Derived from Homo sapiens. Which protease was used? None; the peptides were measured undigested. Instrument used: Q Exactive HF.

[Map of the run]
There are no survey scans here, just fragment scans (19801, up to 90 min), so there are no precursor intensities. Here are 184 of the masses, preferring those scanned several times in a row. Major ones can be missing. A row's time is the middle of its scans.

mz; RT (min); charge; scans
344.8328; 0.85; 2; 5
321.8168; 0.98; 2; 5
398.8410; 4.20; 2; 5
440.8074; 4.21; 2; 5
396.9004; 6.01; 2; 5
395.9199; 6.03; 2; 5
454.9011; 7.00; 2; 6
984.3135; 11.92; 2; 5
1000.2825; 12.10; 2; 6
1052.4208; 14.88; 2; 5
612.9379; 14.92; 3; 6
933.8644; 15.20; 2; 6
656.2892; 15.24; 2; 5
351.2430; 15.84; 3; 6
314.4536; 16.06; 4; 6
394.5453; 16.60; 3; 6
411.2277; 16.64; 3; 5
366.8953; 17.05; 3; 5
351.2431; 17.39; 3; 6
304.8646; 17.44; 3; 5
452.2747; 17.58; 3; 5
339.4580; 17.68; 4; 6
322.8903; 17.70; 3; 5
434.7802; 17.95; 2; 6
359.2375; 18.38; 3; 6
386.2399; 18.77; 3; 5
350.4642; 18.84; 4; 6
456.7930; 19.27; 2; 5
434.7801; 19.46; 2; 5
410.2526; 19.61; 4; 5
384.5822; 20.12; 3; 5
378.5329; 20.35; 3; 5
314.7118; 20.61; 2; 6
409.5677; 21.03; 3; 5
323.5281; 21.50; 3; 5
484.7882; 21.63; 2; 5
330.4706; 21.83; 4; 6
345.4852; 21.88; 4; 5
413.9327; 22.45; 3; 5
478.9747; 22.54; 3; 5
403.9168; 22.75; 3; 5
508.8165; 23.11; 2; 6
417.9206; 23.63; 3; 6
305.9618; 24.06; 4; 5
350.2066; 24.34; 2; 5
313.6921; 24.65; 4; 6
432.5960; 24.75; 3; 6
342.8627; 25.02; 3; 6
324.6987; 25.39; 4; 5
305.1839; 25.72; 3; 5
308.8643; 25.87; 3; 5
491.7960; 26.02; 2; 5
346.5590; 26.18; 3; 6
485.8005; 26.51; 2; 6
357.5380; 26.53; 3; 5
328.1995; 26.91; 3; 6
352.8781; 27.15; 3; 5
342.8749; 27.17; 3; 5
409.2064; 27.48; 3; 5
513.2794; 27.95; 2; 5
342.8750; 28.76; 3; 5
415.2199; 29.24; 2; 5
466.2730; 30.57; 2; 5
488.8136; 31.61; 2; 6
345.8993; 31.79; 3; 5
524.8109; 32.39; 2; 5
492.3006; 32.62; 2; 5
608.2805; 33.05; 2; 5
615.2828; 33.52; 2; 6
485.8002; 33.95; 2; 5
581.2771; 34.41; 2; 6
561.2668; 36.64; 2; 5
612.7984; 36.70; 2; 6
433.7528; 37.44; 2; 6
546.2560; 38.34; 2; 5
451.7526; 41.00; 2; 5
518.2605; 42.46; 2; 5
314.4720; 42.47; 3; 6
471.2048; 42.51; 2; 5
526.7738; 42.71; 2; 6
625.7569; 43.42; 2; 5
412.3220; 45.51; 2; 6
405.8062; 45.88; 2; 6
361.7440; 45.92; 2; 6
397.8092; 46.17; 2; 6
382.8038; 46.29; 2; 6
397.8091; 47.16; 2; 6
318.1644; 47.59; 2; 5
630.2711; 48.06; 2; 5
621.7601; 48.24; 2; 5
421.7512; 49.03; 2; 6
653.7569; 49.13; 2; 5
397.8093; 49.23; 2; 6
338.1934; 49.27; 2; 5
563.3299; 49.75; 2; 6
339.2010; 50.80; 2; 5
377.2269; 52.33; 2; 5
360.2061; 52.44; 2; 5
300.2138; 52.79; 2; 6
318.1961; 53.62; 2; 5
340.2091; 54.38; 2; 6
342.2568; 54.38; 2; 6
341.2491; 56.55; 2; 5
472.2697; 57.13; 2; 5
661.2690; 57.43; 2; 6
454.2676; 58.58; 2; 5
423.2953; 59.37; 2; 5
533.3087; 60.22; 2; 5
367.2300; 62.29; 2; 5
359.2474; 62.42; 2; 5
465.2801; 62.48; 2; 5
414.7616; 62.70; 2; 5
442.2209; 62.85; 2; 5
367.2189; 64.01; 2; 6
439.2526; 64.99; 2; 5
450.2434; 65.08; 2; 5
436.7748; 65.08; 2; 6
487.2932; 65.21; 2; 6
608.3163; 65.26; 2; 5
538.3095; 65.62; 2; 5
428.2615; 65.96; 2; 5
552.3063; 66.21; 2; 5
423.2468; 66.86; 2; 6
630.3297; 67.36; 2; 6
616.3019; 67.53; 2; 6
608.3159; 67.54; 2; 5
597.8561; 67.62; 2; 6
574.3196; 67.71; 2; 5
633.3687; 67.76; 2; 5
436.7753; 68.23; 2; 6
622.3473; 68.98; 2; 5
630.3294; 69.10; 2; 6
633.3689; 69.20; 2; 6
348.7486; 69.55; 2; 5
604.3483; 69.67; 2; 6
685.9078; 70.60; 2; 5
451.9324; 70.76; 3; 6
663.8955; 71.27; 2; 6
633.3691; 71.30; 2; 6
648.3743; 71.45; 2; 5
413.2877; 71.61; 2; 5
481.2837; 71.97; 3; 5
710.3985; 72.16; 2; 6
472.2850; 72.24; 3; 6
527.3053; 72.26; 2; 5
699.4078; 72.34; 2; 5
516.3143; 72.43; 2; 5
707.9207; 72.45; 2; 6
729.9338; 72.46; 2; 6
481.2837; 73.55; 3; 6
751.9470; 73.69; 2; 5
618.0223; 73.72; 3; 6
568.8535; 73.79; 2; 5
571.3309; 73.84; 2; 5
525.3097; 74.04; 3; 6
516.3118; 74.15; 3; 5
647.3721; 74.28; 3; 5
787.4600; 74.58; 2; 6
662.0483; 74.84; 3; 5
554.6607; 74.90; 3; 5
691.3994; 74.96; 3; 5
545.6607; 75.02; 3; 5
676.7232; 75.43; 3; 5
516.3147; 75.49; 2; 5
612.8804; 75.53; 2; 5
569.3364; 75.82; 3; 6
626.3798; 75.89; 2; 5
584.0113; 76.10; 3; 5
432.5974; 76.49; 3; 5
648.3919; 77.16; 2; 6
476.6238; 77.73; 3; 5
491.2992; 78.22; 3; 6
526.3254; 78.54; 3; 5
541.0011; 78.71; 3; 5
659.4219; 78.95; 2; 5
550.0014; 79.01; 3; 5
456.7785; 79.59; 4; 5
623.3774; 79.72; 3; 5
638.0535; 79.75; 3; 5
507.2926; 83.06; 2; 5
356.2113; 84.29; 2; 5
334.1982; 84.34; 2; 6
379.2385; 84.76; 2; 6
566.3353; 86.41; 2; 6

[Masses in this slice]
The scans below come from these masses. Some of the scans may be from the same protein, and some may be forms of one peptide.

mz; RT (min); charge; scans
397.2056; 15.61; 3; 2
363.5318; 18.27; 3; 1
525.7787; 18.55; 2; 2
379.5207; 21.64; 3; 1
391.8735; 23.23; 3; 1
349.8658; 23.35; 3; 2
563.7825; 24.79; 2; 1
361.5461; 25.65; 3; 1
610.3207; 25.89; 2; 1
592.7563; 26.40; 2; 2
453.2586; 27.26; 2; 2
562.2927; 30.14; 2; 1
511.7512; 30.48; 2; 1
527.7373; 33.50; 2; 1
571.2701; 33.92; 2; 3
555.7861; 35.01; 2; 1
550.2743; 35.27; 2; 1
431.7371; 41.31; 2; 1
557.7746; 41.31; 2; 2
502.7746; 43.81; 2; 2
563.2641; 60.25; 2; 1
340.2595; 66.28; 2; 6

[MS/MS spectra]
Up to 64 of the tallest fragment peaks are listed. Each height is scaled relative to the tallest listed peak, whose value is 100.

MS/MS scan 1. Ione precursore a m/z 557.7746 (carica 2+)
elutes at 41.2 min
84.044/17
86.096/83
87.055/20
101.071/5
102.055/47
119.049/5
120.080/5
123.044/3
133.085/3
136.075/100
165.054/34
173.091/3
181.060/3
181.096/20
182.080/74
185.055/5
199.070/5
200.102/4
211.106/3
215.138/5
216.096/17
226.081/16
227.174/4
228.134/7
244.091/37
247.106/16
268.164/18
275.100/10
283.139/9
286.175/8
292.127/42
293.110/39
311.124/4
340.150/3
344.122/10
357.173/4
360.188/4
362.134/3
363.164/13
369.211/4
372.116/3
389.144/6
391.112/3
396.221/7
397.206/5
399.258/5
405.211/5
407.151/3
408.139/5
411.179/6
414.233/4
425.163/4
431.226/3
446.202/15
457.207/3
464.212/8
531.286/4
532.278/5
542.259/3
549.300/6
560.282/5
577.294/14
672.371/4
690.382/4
Best candidate: YQATLINEY
Confidence: very strong
Could also be: none close
Protein: Calcium homeostasis endoplasmic reticulum protein (CHERP, Q8IWX8)
Annotated peaks: {"84.044": "imm. E-H2O", "86.096": "imm. L/I", "87.055": "imm. N", "101.071": "imm. Q", "102.055": "imm. E", "136.075": "imm. Y", "173.091": "AT internal", "182.080": "y1", "200.102": "QA internal", "215.138": "TL internal", "216.096": "NE-CO internal", "226.081": "NE-H2O internal", "227.174": "LI internal", "228.134": "IN internal", "244.091": "NE internal", "268.164": "ATL-H2O internal", "275.100": "b2-NH3", "286.175": "ATL internal", "292.127": "b2", "293.110": "y2-H2O", "311.124": "y2", "357.173": "INE internal", "363.164": "b3", "399.258": "ATLI internal", "407.151": "y3-H2O", "408.139": "y3-NH3", "414.233": "QATL internal", "425.163": "y3", "446.202": "b4-H2O", "464.212": "b4", "549.300": "a5", "577.294": "b5", "672.371": "b6-H2O", "690.382": "b6"}

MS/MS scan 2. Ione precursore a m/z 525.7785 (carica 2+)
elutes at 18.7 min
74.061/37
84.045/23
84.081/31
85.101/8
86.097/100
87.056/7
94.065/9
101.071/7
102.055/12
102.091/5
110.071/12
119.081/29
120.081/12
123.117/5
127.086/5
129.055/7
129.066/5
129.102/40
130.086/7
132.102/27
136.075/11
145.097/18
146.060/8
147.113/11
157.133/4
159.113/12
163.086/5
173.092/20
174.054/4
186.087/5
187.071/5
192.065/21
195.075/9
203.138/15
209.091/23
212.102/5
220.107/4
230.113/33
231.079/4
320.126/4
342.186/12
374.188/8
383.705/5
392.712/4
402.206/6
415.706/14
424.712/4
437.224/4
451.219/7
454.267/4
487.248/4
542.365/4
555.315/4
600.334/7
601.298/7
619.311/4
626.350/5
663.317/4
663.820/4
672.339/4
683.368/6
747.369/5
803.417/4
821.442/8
Best candidate: TQKELM[Oxidation]TAL
Confidence: very strong
Could also be: none close
Protein: Period circadian protein homolog 1 (PER1, O15534)
Annotated peaks: {"74.061": "a1", "84.045": "imm. E-H2O", "84.081": "imm. K-NH3", "86.097": "imm. L/I", "101.071": "imm. Q", "102.055": "imm. E", "132.102": "y1", "203.138": "y2", "212.102": "b2-H2O", "230.113": "b2", "320.126": "M[Oxidation]TA internal", "374.188": "b6 2+", "415.706": "b7-H2O 2+", "424.712": "b7 2+", "451.219": "y4", "487.248": "b4", "600.334": "b5", "683.368": "b6-CH4SO", "747.369": "b6", "821.442": "y7"}

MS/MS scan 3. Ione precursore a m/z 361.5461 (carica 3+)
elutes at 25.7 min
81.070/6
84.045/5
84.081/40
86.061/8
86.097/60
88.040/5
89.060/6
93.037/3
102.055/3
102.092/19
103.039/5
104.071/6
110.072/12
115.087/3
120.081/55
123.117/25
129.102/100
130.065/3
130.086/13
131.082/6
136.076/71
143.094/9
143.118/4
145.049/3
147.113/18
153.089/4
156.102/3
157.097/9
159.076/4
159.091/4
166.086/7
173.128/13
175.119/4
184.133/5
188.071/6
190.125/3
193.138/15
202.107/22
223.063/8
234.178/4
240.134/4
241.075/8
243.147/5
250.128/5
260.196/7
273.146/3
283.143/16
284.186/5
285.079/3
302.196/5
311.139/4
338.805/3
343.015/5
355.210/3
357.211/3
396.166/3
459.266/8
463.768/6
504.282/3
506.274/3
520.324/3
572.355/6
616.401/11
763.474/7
Best candidate: GVYFEKVLK
Confidence: very strong
Could also be: none close
Protein: CMP-sialic acid transporter (SLC35A1, P78382)
Annotated peaks: {"84.045": "imm. E-H2O", "84.081": "imm. K-NH3", "86.097": "imm. L/I", "102.055": "imm. E", "120.081": "imm. F", "129.102": "a2", "130.086": "y1-NH3", "136.076": "imm. Y", "147.113": "y1", "157.097": "b2", "260.196": "y2", "283.143": "YF-CO internal", "311.139": "YF internal", "357.211": "EKV internal", "463.768": "y7 2+", "504.282": "FEKV internal", "616.401": "y5", "763.474": "y6"}

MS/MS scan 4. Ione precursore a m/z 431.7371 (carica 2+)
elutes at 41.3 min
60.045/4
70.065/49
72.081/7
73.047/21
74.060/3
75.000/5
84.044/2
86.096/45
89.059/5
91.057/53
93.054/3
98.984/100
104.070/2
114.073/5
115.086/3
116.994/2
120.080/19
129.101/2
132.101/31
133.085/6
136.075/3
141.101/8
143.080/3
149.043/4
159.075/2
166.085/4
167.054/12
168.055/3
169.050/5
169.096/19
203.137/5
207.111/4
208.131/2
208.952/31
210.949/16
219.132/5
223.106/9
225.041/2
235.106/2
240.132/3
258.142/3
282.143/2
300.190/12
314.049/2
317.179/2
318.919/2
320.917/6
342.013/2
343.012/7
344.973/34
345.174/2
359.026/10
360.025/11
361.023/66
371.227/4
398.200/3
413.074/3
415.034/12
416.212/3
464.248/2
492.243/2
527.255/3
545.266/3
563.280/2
Best candidate: FSTGVAPAL
Confidence: strong
Could also be: none close
Protein: ADP-ribosylation factor-binding protein GGA3 (GGA3, Q9NZ52)
Annotated peaks: {"60.045": "imm. S", "70.065": "imm. P", "72.081": "imm. V", "74.060": "imm. T", "86.096": "imm. L/I", "120.080": "imm. F", "132.101": "y1", "203.137": "y2", "207.111": "a2", "235.106": "b2", "240.132": "APA internal", "258.142": "TGV internal", "300.190": "y3", "345.174": "STGV internal", "371.227": "y4", "464.248": "a5", "492.243": "b5", "545.266": "b6-H2O", "563.280": "b6"}

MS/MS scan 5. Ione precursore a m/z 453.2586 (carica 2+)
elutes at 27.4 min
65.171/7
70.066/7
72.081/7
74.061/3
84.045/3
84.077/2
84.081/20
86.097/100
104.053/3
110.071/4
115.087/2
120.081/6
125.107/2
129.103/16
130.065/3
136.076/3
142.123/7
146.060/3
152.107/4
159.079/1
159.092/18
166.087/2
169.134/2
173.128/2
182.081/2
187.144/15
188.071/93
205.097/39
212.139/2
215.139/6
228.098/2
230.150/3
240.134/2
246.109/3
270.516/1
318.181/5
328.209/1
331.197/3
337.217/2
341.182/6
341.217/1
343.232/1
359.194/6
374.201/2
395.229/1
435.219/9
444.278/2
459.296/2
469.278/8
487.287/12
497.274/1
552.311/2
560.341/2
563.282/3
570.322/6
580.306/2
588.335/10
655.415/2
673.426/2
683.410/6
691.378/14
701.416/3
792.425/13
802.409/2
Best candidate: LTKTGSLW
Confidence: very strong
Could also be: none close
Protein: F-box/LRR-repeat protein 5 (FBXL5, Q9UKA1)
Annotated peaks: {"74.061": "imm. T", "84.081": "imm. K-NH3", "86.097": "imm. L/I", "159.079": "TG internal", "159.092": "imm. W", "187.144": "a2", "205.097": "y1", "212.139": "TK-H2O internal", "215.139": "b2", "228.098": "TGS-H2O internal", "230.150": "TK internal", "246.109": "TGS internal", "318.181": "y2", "331.197": "TKT internal", "343.232": "b3", "359.194": "TGSL internal", "374.201": "KTGS internal", "444.278": "b4", "560.341": "a6", "563.282": "y5", "570.322": "b6-H2O", "588.335": "b6", "673.426": "a7", "683.410": "b7-H2O", "691.378": "y6", "701.416": "b7", "792.425": "y7"}

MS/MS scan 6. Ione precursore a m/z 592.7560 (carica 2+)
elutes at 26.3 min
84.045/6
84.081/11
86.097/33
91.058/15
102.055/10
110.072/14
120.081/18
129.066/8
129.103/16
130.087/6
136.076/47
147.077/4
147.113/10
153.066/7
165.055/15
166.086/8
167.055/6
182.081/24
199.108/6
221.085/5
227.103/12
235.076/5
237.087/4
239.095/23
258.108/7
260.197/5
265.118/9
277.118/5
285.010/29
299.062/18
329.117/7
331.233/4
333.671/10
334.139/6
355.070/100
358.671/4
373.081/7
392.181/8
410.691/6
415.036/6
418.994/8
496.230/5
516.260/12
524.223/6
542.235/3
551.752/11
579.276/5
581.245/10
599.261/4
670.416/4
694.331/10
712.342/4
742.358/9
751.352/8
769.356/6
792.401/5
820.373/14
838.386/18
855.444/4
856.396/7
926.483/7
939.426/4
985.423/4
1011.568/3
Best candidate: EQFHGLGSM[Oxidation]Y
Confidence: very strong
Could also be: none close
Protein: Ras-related protein Rab-20 (RAB20, Q9NX57)
Annotated peaks: {"84.045": "imm. E-H2O", "86.097": "imm. L/I", "102.055": "a1", "110.072": "imm. H", "120.081": "imm. F", "136.076": "imm. Y", "182.081": "y1", "258.108": "b2", "265.118": "y2-CH4SO", "329.117": "y2", "524.223": "b4-H2O", "542.235": "b4", "579.276": "y6-CH4SO", "581.245": "b5-H2O", "599.261": "b5", "694.331": "b6-H2O", "712.342": "b6", "751.352": "b7-H2O", "769.356": "b7", "838.386": "b8-H2O", "856.396": "b8", "939.426": "b9-CH4SO", "985.423": "b9-H2O"}

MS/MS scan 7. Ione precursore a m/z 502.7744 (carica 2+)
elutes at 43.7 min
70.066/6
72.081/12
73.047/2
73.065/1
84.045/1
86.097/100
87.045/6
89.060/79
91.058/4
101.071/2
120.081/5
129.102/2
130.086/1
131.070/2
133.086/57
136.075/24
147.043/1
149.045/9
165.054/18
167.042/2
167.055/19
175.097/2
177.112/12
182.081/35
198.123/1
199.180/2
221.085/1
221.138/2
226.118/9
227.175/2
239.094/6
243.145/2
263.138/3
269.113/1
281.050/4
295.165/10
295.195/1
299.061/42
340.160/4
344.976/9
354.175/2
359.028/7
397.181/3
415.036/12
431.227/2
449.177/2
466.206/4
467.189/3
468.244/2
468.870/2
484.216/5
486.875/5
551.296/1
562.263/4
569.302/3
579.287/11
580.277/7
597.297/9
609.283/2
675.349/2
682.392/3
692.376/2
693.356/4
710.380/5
Best candidate: PQNGSIILY
Confidence: very strong
Could also be: none close
Protein: Calmodulin-binding transcription activator 2 (CAMTA2, O94983)
Annotated peaks: {"70.066": "imm. P", "84.045": "imm. Q-NH3", "86.097": "imm. L/I", "101.071": "imm. Q", "136.075": "imm. Y", "182.081": "y1", "198.123": "a2", "199.180": "II-CO internal", "226.118": "b2", "227.175": "II internal", "295.165": "y2", "340.160": "b3", "397.181": "b4", "466.206": "b5-H2O", "467.189": "b5-NH3", "484.216": "b5", "569.302": "a6", "579.287": "b6-H2O", "580.277": "b6-NH3", "597.297": "b6", "682.392": "a7", "692.376": "b7-H2O", "693.356": "b7-NH3", "710.380": "b7"}

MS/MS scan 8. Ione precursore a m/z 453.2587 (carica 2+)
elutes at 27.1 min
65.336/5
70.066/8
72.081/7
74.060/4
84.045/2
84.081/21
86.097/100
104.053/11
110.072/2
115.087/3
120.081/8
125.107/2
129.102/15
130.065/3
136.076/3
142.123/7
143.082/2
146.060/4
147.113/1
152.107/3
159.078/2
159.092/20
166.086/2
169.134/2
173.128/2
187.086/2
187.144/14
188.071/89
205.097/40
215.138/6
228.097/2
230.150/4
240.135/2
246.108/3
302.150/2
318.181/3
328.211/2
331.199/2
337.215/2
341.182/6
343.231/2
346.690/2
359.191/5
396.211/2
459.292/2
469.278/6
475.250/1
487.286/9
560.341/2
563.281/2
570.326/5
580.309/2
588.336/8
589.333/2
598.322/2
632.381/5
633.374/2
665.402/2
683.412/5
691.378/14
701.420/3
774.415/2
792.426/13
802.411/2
The same precursor as scan 5 and at about the same time. Shared peaks include scan 5's b3, b6, b7, y1, y2, y5, y6 and y7.
Best candidate: LTKTGSLW
Confidence: very strong
Could also be: none close
Protein: F-box/LRR-repeat protein 5 (FBXL5, Q9UKA1)
Annotated peaks: {"74.060": "imm. T", "84.081": "imm. K-NH3", "86.097": "imm. L/I", "159.078": "TG internal", "159.092": "imm. W", "187.086": "y1-H2O", "187.144": "a2", "205.097": "y1", "215.138": "b2", "228.097": "TGS-H2O internal", "230.150": "TK internal", "246.108": "TGS internal", "318.181": "y2", "331.199": "TKT internal", "343.231": "b3", "359.191": "TGSL internal", "560.341": "a6", "563.281": "y5", "570.326": "b6-H2O", "588.336": "b6", "589.333": "b6 iso1", "683.412": "b7-H2O", "691.378": "y6", "701.420": "b7", "774.415": "y7-H2O", "792.426": "y7"}

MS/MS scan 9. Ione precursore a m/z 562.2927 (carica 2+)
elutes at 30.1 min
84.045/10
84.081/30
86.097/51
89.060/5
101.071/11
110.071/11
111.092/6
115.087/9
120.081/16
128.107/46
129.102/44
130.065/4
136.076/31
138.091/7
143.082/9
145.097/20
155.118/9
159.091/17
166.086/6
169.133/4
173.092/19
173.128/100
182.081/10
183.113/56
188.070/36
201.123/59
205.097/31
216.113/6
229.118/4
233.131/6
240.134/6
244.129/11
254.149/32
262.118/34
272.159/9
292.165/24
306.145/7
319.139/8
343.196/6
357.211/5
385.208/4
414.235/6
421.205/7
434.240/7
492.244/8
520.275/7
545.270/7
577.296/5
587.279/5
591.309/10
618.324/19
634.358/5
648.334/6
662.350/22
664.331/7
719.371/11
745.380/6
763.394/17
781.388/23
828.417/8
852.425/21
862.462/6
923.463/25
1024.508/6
Best candidate: VTAAYKEVGW
Confidence: very strong
Could also be: none close
Protein: Cytoglobin (CYGB, Q8WWM9)
Annotated peaks: {"84.045": "imm. E-H2O", "84.081": "imm. K-NH3", "115.087": "AA-CO internal", "136.076": "imm. Y", "143.082": "AA internal", "145.097": "TA-CO internal", "159.091": "imm. W", "173.092": "TA internal", "173.128": "a2", "183.113": "b2-H2O", "201.123": "b2", "205.097": "y1", "229.118": "EV internal", "244.129": "TAA internal", "254.149": "b3-H2O", "262.118": "y2", "272.159": "b3", "292.165": "YK internal", "306.145": "AAY internal", "343.196": "b4", "357.211": "KEV internal", "414.235": "KEVG internal", "421.205": "YKE internal", "434.240": "AAYK internal", "492.244": "AYKE internal", "520.275": "YKEV internal", "618.324": "y5", "634.358": "b6", "745.380": "b7-H2O", "763.394": "b7", "781.388": "y6", "852.425": "y7", "862.462": "b8", "923.463": "y8", "1024.508": "y9"}

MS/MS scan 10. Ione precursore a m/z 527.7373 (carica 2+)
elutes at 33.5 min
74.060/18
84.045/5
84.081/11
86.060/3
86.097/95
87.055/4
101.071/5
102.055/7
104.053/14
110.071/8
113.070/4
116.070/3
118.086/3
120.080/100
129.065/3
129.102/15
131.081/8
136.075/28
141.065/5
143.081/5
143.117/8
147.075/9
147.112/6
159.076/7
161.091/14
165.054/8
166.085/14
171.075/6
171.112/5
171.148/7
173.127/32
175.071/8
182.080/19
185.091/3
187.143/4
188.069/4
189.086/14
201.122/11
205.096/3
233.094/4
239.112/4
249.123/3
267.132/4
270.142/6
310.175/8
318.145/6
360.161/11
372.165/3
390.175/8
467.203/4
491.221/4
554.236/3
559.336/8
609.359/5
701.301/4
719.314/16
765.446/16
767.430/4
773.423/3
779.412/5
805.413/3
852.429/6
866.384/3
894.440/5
Best candidate: TSFPMTHSF
Confidence: very strong
Could also be: none close
Protein: Mucin-3A (MUC3A, Q02505) (or a close relative)
Annotated peaks: {"74.060": "a1", "104.053": "imm. M", "110.071": "imm. H", "120.080": "imm. F", "161.091": "a2", "166.085": "y1", "171.075": "b2-H2O", "189.086": "b2", "318.145": "b3-H2O", "360.161": "y6 2+", "372.165": "y3-H2O", "390.175": "y3", "467.203": "PMTH internal", "491.221": "y4", "554.236": "PMTHS internal", "701.301": "y6-H2O", "719.314": "y6", "866.384": "y7"}

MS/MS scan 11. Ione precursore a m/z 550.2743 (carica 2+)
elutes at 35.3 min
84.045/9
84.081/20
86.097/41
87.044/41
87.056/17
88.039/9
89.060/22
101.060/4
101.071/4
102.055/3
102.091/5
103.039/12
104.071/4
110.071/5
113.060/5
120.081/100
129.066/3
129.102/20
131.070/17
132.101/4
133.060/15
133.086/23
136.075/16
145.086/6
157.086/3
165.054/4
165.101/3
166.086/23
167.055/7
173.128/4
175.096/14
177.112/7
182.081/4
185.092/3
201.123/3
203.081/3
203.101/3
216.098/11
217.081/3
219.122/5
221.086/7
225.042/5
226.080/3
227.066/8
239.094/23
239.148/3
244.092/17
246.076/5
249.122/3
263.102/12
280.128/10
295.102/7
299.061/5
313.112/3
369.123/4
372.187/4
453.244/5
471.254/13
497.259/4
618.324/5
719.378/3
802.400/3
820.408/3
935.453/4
Best candidate: DQKVFTTNF
Confidence: very strong
Could also be: none close
Protein: Alpha-protein kinase 1 (ALPK1, Q96QP1)
Annotated peaks: {"84.045": "imm. Q-NH3", "84.081": "imm. K-NH3", "87.056": "imm. N", "88.039": "a1", "101.071": "imm. Q", "120.081": "imm. F", "166.086": "y1", "216.098": "a2", "226.080": "b2-H2O", "227.066": "b2-NH3", "244.092": "b2", "263.102": "y2-NH3", "280.128": "y2", "372.187": "b3", "453.244": "b4-H2O", "471.254": "b4", "618.324": "b5", "719.378": "b6", "802.400": "b7-H2O", "820.408": "b7"}

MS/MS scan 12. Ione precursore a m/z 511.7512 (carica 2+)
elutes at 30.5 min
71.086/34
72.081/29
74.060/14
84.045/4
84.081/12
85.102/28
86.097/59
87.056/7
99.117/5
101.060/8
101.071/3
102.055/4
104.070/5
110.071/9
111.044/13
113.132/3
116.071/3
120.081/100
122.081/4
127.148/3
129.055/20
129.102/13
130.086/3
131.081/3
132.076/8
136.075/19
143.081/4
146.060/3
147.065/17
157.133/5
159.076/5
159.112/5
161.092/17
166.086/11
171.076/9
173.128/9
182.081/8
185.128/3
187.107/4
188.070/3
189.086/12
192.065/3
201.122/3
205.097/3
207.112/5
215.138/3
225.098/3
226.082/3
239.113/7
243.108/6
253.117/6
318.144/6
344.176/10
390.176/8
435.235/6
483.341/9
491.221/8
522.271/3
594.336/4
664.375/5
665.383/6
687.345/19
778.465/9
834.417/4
Best candidate: TSFPVTHSF
Confidence: very strong
Could also be: none close
Protein: Mucin-3A (MUC3A, Q02505) (or a close relative)
Annotated peaks: {"72.081": "imm. V", "74.060": "a1", "110.071": "imm. H", "120.081": "imm. F", "161.092": "a2", "166.086": "y1", "171.076": "b2-H2O", "189.086": "b2", "253.117": "y2", "318.144": "b3-H2O", "344.176": "y6 2+", "390.176": "y3", "435.235": "PVTH internal", "491.221": "y4", "522.271": "PVTHS internal", "687.345": "y6", "834.417": "y7"}

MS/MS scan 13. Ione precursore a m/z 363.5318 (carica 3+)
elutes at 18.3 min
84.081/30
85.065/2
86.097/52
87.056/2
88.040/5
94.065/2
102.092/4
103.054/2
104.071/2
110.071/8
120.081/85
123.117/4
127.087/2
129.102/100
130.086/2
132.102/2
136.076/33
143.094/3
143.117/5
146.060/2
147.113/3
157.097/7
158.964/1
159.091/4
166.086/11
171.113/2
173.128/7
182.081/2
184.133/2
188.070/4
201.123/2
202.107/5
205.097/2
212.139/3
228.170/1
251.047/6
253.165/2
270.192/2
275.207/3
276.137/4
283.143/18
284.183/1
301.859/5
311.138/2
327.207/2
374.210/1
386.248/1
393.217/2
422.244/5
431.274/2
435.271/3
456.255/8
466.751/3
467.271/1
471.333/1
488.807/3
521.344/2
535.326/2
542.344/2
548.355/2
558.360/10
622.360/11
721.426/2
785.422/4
Best candidate: GVFYSIM[Oxidation]KK
Confidence: very strong
Could also be: none close
Protein: Deubiquitinating protein VCPIP1 (VCPIP1, Q96JH7)
Annotated peaks: {"84.081": "imm. K-NH3", "86.097": "imm. L/I", "120.081": "imm. F", "129.102": "a2", "130.086": "y1-NH3", "136.076": "imm. Y", "147.113": "y1", "157.097": "b2", "173.128": "SI-CO internal", "201.123": "SI internal", "275.207": "y2", "276.137": "M[Oxidation]K internal", "283.143": "FY-CO internal", "311.138": "FY internal", "393.217": "y6 2+", "422.244": "y3", "466.751": "y7 2+", "471.333": "y4-CH4SO", "535.326": "y4", "558.360": "y5-CH4SO", "622.360": "y5", "721.426": "y6-CH4SO", "785.422": "y6"}

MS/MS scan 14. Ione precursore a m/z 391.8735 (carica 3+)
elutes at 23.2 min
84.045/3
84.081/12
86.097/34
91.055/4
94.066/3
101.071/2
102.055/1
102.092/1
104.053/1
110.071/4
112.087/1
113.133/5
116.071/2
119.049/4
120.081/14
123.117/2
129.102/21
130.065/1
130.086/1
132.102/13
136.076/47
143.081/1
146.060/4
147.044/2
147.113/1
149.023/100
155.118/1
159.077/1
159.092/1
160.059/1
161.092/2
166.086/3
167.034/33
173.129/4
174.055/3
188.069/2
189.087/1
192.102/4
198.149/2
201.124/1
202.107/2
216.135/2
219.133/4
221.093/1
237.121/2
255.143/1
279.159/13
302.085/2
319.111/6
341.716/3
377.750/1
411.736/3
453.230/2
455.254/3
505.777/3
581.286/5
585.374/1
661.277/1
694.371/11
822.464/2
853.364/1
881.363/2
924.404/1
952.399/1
Best candidate: YTSKLQRMF
Confidence: very strong
Could also be: none close
Protein: Cullin-1 (CUL1, Q13616)
Annotated peaks: {"84.045": "imm. Q-NH3", "84.081": "imm. K-NH3", "86.097": "imm. L/I", "101.071": "imm. Q", "104.053": "imm. M", "112.087": "imm. R-NH3", "120.081": "imm. F", "136.076": "imm. Y", "166.086": "y1", "237.121": "a2", "411.736": "y6 2+", "453.230": "y3", "455.254": "y7 2+", "505.777": "y8 2+", "581.286": "y4", "694.371": "y5", "822.464": "y6"}

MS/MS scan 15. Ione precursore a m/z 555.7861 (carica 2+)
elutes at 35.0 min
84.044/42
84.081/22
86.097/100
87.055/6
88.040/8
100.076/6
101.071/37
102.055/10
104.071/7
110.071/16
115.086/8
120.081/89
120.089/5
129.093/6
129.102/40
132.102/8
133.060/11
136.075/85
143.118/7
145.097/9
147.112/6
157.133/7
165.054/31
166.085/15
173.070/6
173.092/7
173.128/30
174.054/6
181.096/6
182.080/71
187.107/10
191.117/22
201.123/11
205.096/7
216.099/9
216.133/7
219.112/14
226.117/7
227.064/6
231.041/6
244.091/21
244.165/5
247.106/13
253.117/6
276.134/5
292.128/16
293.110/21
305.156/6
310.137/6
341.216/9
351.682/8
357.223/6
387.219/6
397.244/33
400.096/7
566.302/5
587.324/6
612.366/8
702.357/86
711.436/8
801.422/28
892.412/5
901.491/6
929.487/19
Best candidate: SLRVMDVQY
Confidence: very strong
Could also be: none close
Protein: MHC class II transactivator (CIITA, P33076)
Annotated peaks: {"84.044": "imm. Q-NH3", "86.097": "imm. L/I", "88.040": "imm. D", "101.071": "imm. Q", "136.075": "imm. Y", "173.128": "a2", "182.080": "y1", "201.123": "b2", "292.128": "y2-H2O", "293.110": "y2-NH3", "310.137": "y2", "351.682": "b6 2+", "357.223": "b3", "387.219": "RVM internal", "587.324": "b5", "702.357": "b6", "801.422": "b7", "901.491": "a8", "929.487": "b8"}

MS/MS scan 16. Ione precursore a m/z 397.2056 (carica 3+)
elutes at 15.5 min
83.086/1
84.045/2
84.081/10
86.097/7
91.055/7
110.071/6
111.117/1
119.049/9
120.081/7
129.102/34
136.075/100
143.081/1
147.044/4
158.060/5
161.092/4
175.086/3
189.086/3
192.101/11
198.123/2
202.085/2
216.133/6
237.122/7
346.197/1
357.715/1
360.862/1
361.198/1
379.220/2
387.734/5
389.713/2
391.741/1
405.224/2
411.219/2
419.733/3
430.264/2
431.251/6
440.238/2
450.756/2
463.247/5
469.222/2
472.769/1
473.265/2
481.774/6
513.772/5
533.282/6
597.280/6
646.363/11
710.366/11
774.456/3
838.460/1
Relative to scan 14, this peptide measures about 16.00 Da heavier. Moved by the same mass, divided by the ion's charge: that scan's y3 to 469.222, y4 to 597.280, y5 to 710.366, y6 to 838.460, y6 2+ to 419.733.
Best candidate: YTSKLQRM[Oxidation]F
Confidence: very strong
Could also be: none close
Protein: Cullin-1 (CUL1, Q13616)
Annotated peaks: {"84.045": "imm. Q-NH3", "84.081": "imm. K-NH3", "86.097": "imm. L/I", "120.081": "imm. F", "136.075": "imm. Y", "161.092": "TS-CO internal", "189.086": "TS internal", "198.123": "SK-H2O internal", "216.133": "SK internal", "237.122": "a2", "361.198": "b6 2+", "387.734": "y6-CH4SO 2+", "405.224": "y3-CH4SO", "411.219": "y6-NH3 2+", "419.733": "y6 2+", "430.264": "TSKL internal", "431.251": "y7-CH4SO 2+", "463.247": "y7 2+", "469.222": "y3", "481.774": "y8-CH4SO 2+", "513.772": "y8 2+", "533.282": "y4-CH4SO", "597.280": "y4", "646.363": "y5-CH4SO", "710.366": "y5", "774.456": "y6-CH4SO", "838.460": "y6"}

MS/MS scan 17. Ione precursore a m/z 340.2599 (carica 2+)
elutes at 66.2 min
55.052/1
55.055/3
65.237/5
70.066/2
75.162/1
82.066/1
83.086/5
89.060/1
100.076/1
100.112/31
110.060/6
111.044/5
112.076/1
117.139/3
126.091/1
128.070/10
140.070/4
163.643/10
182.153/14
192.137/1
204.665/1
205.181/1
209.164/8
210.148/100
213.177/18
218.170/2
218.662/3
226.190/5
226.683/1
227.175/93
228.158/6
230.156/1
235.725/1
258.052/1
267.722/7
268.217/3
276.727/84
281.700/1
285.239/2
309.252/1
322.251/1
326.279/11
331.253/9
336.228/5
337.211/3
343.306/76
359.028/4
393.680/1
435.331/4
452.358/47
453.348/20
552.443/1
Best candidate: none found

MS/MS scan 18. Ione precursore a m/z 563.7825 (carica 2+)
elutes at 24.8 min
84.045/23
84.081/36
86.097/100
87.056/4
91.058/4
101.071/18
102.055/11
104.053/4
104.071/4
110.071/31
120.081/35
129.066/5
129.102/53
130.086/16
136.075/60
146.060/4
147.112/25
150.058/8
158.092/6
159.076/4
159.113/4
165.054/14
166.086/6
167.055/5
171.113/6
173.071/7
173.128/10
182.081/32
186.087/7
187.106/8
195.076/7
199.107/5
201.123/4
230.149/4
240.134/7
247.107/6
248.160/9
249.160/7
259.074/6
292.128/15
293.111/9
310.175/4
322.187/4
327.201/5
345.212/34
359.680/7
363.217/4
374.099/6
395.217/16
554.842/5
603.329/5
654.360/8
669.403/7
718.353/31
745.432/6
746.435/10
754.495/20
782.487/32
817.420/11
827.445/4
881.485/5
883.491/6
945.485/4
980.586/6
Relative to scan 15, the neutral mass is about 15.99 Da heavier. Shared peaks include scan 15's b2 and y1. Moved by the same mass, divided by the ion's charge: scan 15's b5 to 603.329, b6 to 718.353, b6 2+ to 359.680, b7 to 817.420, b8 to 945.485.
Best candidate: SLRVM[Oxidation]DVQY
Confidence: very strong
Could also be: none close
Protein: MHC class II transactivator (CIITA, P33076)
Annotated peaks: {"84.045": "imm. Q-NH3", "86.097": "imm. L/I", "101.071": "imm. Q", "104.053": "imm. M", "136.075": "imm. Y", "173.128": "a2", "182.081": "y1", "201.123": "b2", "292.128": "y2-H2O", "293.111": "y2-NH3", "359.680": "b6 2+", "603.329": "b5", "654.360": "b6-CH4SO", "718.353": "b6", "817.420": "b7", "881.485": "b8-CH4SO", "945.485": "b8"}

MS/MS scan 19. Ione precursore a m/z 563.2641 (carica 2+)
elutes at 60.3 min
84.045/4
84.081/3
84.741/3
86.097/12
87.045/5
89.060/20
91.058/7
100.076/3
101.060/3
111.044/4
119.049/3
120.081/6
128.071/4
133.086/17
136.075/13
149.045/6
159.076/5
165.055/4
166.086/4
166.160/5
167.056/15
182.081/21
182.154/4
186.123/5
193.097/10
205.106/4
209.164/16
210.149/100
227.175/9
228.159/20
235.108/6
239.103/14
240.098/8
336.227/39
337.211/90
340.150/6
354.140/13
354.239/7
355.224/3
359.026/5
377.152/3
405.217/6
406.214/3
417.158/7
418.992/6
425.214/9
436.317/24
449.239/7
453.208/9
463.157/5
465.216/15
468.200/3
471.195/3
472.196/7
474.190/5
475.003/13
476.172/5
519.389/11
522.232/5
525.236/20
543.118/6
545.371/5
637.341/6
Best candidate: [Gln->pyro-Glu]-QQNVSFVTGY
Confidence: strong
Could also be: none close
Protein: Solute carrier family 15 member 4 (SLC15A4, Q8N697)
Annotated peaks: {"84.045": "a1", "120.081": "imm. F", "136.075": "imm. Y", "182.081": "y1", "239.103": "y2", "240.098": "b2", "340.150": "y3", "354.140": "b3", "425.214": "a4", "453.208": "b4", "522.232": "b5-H2O"}

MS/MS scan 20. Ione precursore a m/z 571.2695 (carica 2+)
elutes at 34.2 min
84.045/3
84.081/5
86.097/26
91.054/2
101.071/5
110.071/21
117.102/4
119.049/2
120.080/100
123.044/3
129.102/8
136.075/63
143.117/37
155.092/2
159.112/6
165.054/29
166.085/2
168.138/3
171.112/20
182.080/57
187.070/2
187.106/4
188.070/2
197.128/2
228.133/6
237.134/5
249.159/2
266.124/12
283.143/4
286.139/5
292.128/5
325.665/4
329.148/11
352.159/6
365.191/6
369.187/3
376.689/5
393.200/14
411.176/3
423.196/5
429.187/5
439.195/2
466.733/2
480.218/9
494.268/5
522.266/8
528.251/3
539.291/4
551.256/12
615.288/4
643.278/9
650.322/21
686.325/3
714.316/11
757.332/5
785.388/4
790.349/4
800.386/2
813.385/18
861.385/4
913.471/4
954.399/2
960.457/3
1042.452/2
Best candidate: VADVHQYFY
Confidence: very strong
Could also be: none close
Protein: Deubiquitinating protein VCPIP1 (VCPIP1, Q96JH7)
Annotated peaks: {"84.045": "imm. Q-NH3", "101.071": "imm. Q", "110.071": "imm. H", "120.080": "imm. F", "136.075": "imm. Y", "143.117": "a2", "171.112": "b2", "182.080": "y1", "187.070": "AD internal", "237.134": "VH internal", "266.124": "HQ internal", "286.139": "b3", "292.128": "QY internal", "325.665": "b6 2+", "329.148": "y2", "352.159": "DVH internal", "365.191": "VHQ internal", "423.196": "ADVH internal", "429.187": "HQY internal", "439.195": "QYF internal", "480.218": "DVHQ internal", "494.268": "a5", "522.266": "b5", "528.251": "VHQY internal", "650.322": "b6", "757.332": "y5", "785.388": "a7", "813.385": "b7", "954.399": "y7-NH3", "960.457": "b8", "1042.452": "y8"}

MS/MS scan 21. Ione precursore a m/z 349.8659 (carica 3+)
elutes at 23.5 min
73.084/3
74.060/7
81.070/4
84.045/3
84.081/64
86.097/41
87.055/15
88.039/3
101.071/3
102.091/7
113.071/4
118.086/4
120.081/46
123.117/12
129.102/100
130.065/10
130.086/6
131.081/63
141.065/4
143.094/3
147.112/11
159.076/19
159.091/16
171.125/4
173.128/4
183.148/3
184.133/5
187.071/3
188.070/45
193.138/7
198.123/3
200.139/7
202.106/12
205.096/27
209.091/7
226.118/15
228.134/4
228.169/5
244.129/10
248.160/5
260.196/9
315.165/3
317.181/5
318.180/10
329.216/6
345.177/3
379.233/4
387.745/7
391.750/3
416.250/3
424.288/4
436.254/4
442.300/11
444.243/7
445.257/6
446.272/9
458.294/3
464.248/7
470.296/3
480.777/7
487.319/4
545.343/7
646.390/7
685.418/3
Best candidate: SADKTVKLW
Confidence: very strong
Could also be: none close
Protein: Phospholipase A-2-activating protein (PLAA, Q9Y263)
Annotated peaks: {"74.060": "imm. T", "84.081": "imm. K-NH3", "86.097": "imm. L/I", "88.039": "imm. D", "131.081": "a2", "141.065": "b2-H2O", "159.076": "b2", "159.091": "imm. W", "205.096": "y1", "315.165": "ADK internal", "318.180": "y2", "329.216": "KTV internal", "345.177": "DKT internal", "379.233": "y6-NH3 2+", "387.745": "y6 2+", "436.254": "y7-H2O 2+", "442.300": "TVKL internal", "444.243": "DKTV internal", "445.257": "y7 2+", "446.272": "y3", "480.777": "y8 2+", "545.343": "y4", "646.390": "y5"}

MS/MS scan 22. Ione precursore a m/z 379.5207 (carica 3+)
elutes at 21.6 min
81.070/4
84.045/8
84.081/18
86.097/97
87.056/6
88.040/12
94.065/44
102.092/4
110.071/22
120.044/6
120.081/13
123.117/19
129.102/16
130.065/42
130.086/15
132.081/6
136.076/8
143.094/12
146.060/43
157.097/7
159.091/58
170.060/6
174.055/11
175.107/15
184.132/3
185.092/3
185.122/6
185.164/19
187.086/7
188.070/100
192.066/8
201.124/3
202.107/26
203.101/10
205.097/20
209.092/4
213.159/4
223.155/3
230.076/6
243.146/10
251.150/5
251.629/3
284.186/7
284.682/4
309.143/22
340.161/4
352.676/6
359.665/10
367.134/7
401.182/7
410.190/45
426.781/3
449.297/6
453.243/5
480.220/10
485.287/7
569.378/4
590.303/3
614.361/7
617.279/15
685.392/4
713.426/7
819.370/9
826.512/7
Best candidate: TTHLHNDLW
Confidence: very strong
Could also be: none close
Protein: Procollagen-lysine,2-oxoglutarate 5-dioxygenase 1 (PLOD1, Q02809)
Annotated peaks: {"86.097": "imm. L/I", "87.056": "imm. N", "88.040": "imm. D", "110.071": "imm. H", "159.091": "imm. W", "175.107": "a2", "185.092": "b2-H2O", "187.086": "y1-H2O", "203.101": "b2", "205.097": "y1", "340.161": "b3", "352.676": "b6 2+", "367.134": "HND internal", "401.182": "b7-H2O 2+", "410.190": "b7 2+", "453.243": "b4", "480.220": "LHND internal", "590.303": "b5", "819.370": "b7"}

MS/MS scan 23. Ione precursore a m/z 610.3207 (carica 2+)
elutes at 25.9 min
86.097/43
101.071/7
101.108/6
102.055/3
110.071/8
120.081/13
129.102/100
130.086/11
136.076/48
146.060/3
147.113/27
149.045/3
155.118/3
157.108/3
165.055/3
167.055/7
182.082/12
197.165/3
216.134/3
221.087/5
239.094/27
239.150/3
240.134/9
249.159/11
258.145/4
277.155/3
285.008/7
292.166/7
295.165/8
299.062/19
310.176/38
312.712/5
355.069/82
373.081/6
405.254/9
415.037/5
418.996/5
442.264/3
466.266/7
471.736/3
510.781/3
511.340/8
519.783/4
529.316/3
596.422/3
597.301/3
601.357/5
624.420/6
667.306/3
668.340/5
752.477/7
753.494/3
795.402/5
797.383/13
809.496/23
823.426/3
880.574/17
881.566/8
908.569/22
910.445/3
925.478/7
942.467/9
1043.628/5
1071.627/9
Best candidate: unassigned

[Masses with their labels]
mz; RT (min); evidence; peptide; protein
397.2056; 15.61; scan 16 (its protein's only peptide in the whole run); YTSKLQRM[Oxidation]F; CUL1 (rests on one peptide)
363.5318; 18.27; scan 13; GVFYSIM[Oxidation]KK; VCPIP1
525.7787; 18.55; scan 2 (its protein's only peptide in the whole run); TQKELM[Oxidation]TAL; PER1 (rests on one peptide)
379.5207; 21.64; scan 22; TTHLHNDLW; PLOD1
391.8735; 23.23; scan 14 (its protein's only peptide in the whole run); YTSKLQRMF; CUL1 (rests on one peptide)
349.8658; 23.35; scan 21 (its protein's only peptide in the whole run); SADKTVKLW; PLAA (rests on one peptide)
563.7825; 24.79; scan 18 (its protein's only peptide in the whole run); SLRVM[Oxidation]DVQY; CIITA (rests on one peptide)
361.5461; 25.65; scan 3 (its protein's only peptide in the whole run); GVYFEKVLK; SLC35A1 (rests on one peptide)
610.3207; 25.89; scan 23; unassigned; -
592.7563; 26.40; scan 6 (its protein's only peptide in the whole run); EQFHGLGSM[Oxidation]Y; RAB20 (rests on one peptide)
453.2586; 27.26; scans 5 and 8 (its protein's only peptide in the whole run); LTKTGSLW; FBXL5 (rests on one peptide)
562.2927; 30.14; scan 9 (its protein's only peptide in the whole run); VTAAYKEVGW; CYGB (rests on one peptide)
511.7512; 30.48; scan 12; TSFPVTHSF; MUC3A (or a close relative)
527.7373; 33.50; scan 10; TSFPMTHSF; MUC3A (or a close relative)
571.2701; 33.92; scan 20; VADVHQYFY; VCPIP1
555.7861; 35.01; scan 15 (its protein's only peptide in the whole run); SLRVMDVQY; CIITA (rests on one peptide)
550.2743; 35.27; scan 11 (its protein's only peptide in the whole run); DQKVFTTNF; ALPK1 (rests on one peptide)
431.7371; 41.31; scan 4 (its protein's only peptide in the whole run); FSTGVAPAL; GGA3 (rests on one peptide)
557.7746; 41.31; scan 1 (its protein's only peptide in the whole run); YQATLINEY; CHERP (rests on one peptide)
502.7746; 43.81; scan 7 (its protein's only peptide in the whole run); PQNGSIILY; CAMTA2 (rests on one peptide)
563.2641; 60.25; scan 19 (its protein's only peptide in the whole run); [Gln->pyro-Glu]-QQNVSFVTGY; SLC15A4 (rests on one peptide)
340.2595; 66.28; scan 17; unassigned; -

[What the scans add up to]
- Scans 10 and 12: 2 peptides of Mucin-3A (MUC3A, Q02505). These scans cover residues 902-910 and 1655-1663 of its 3323 residues. Each could also come from a close relative.
- Scans 13 and 20: 2 peptides of Deubiquitinating protein VCPIP1 (VCPIP1, Q96JH7). These scans cover residues 432-440 and 922-930 of its 1222 residues.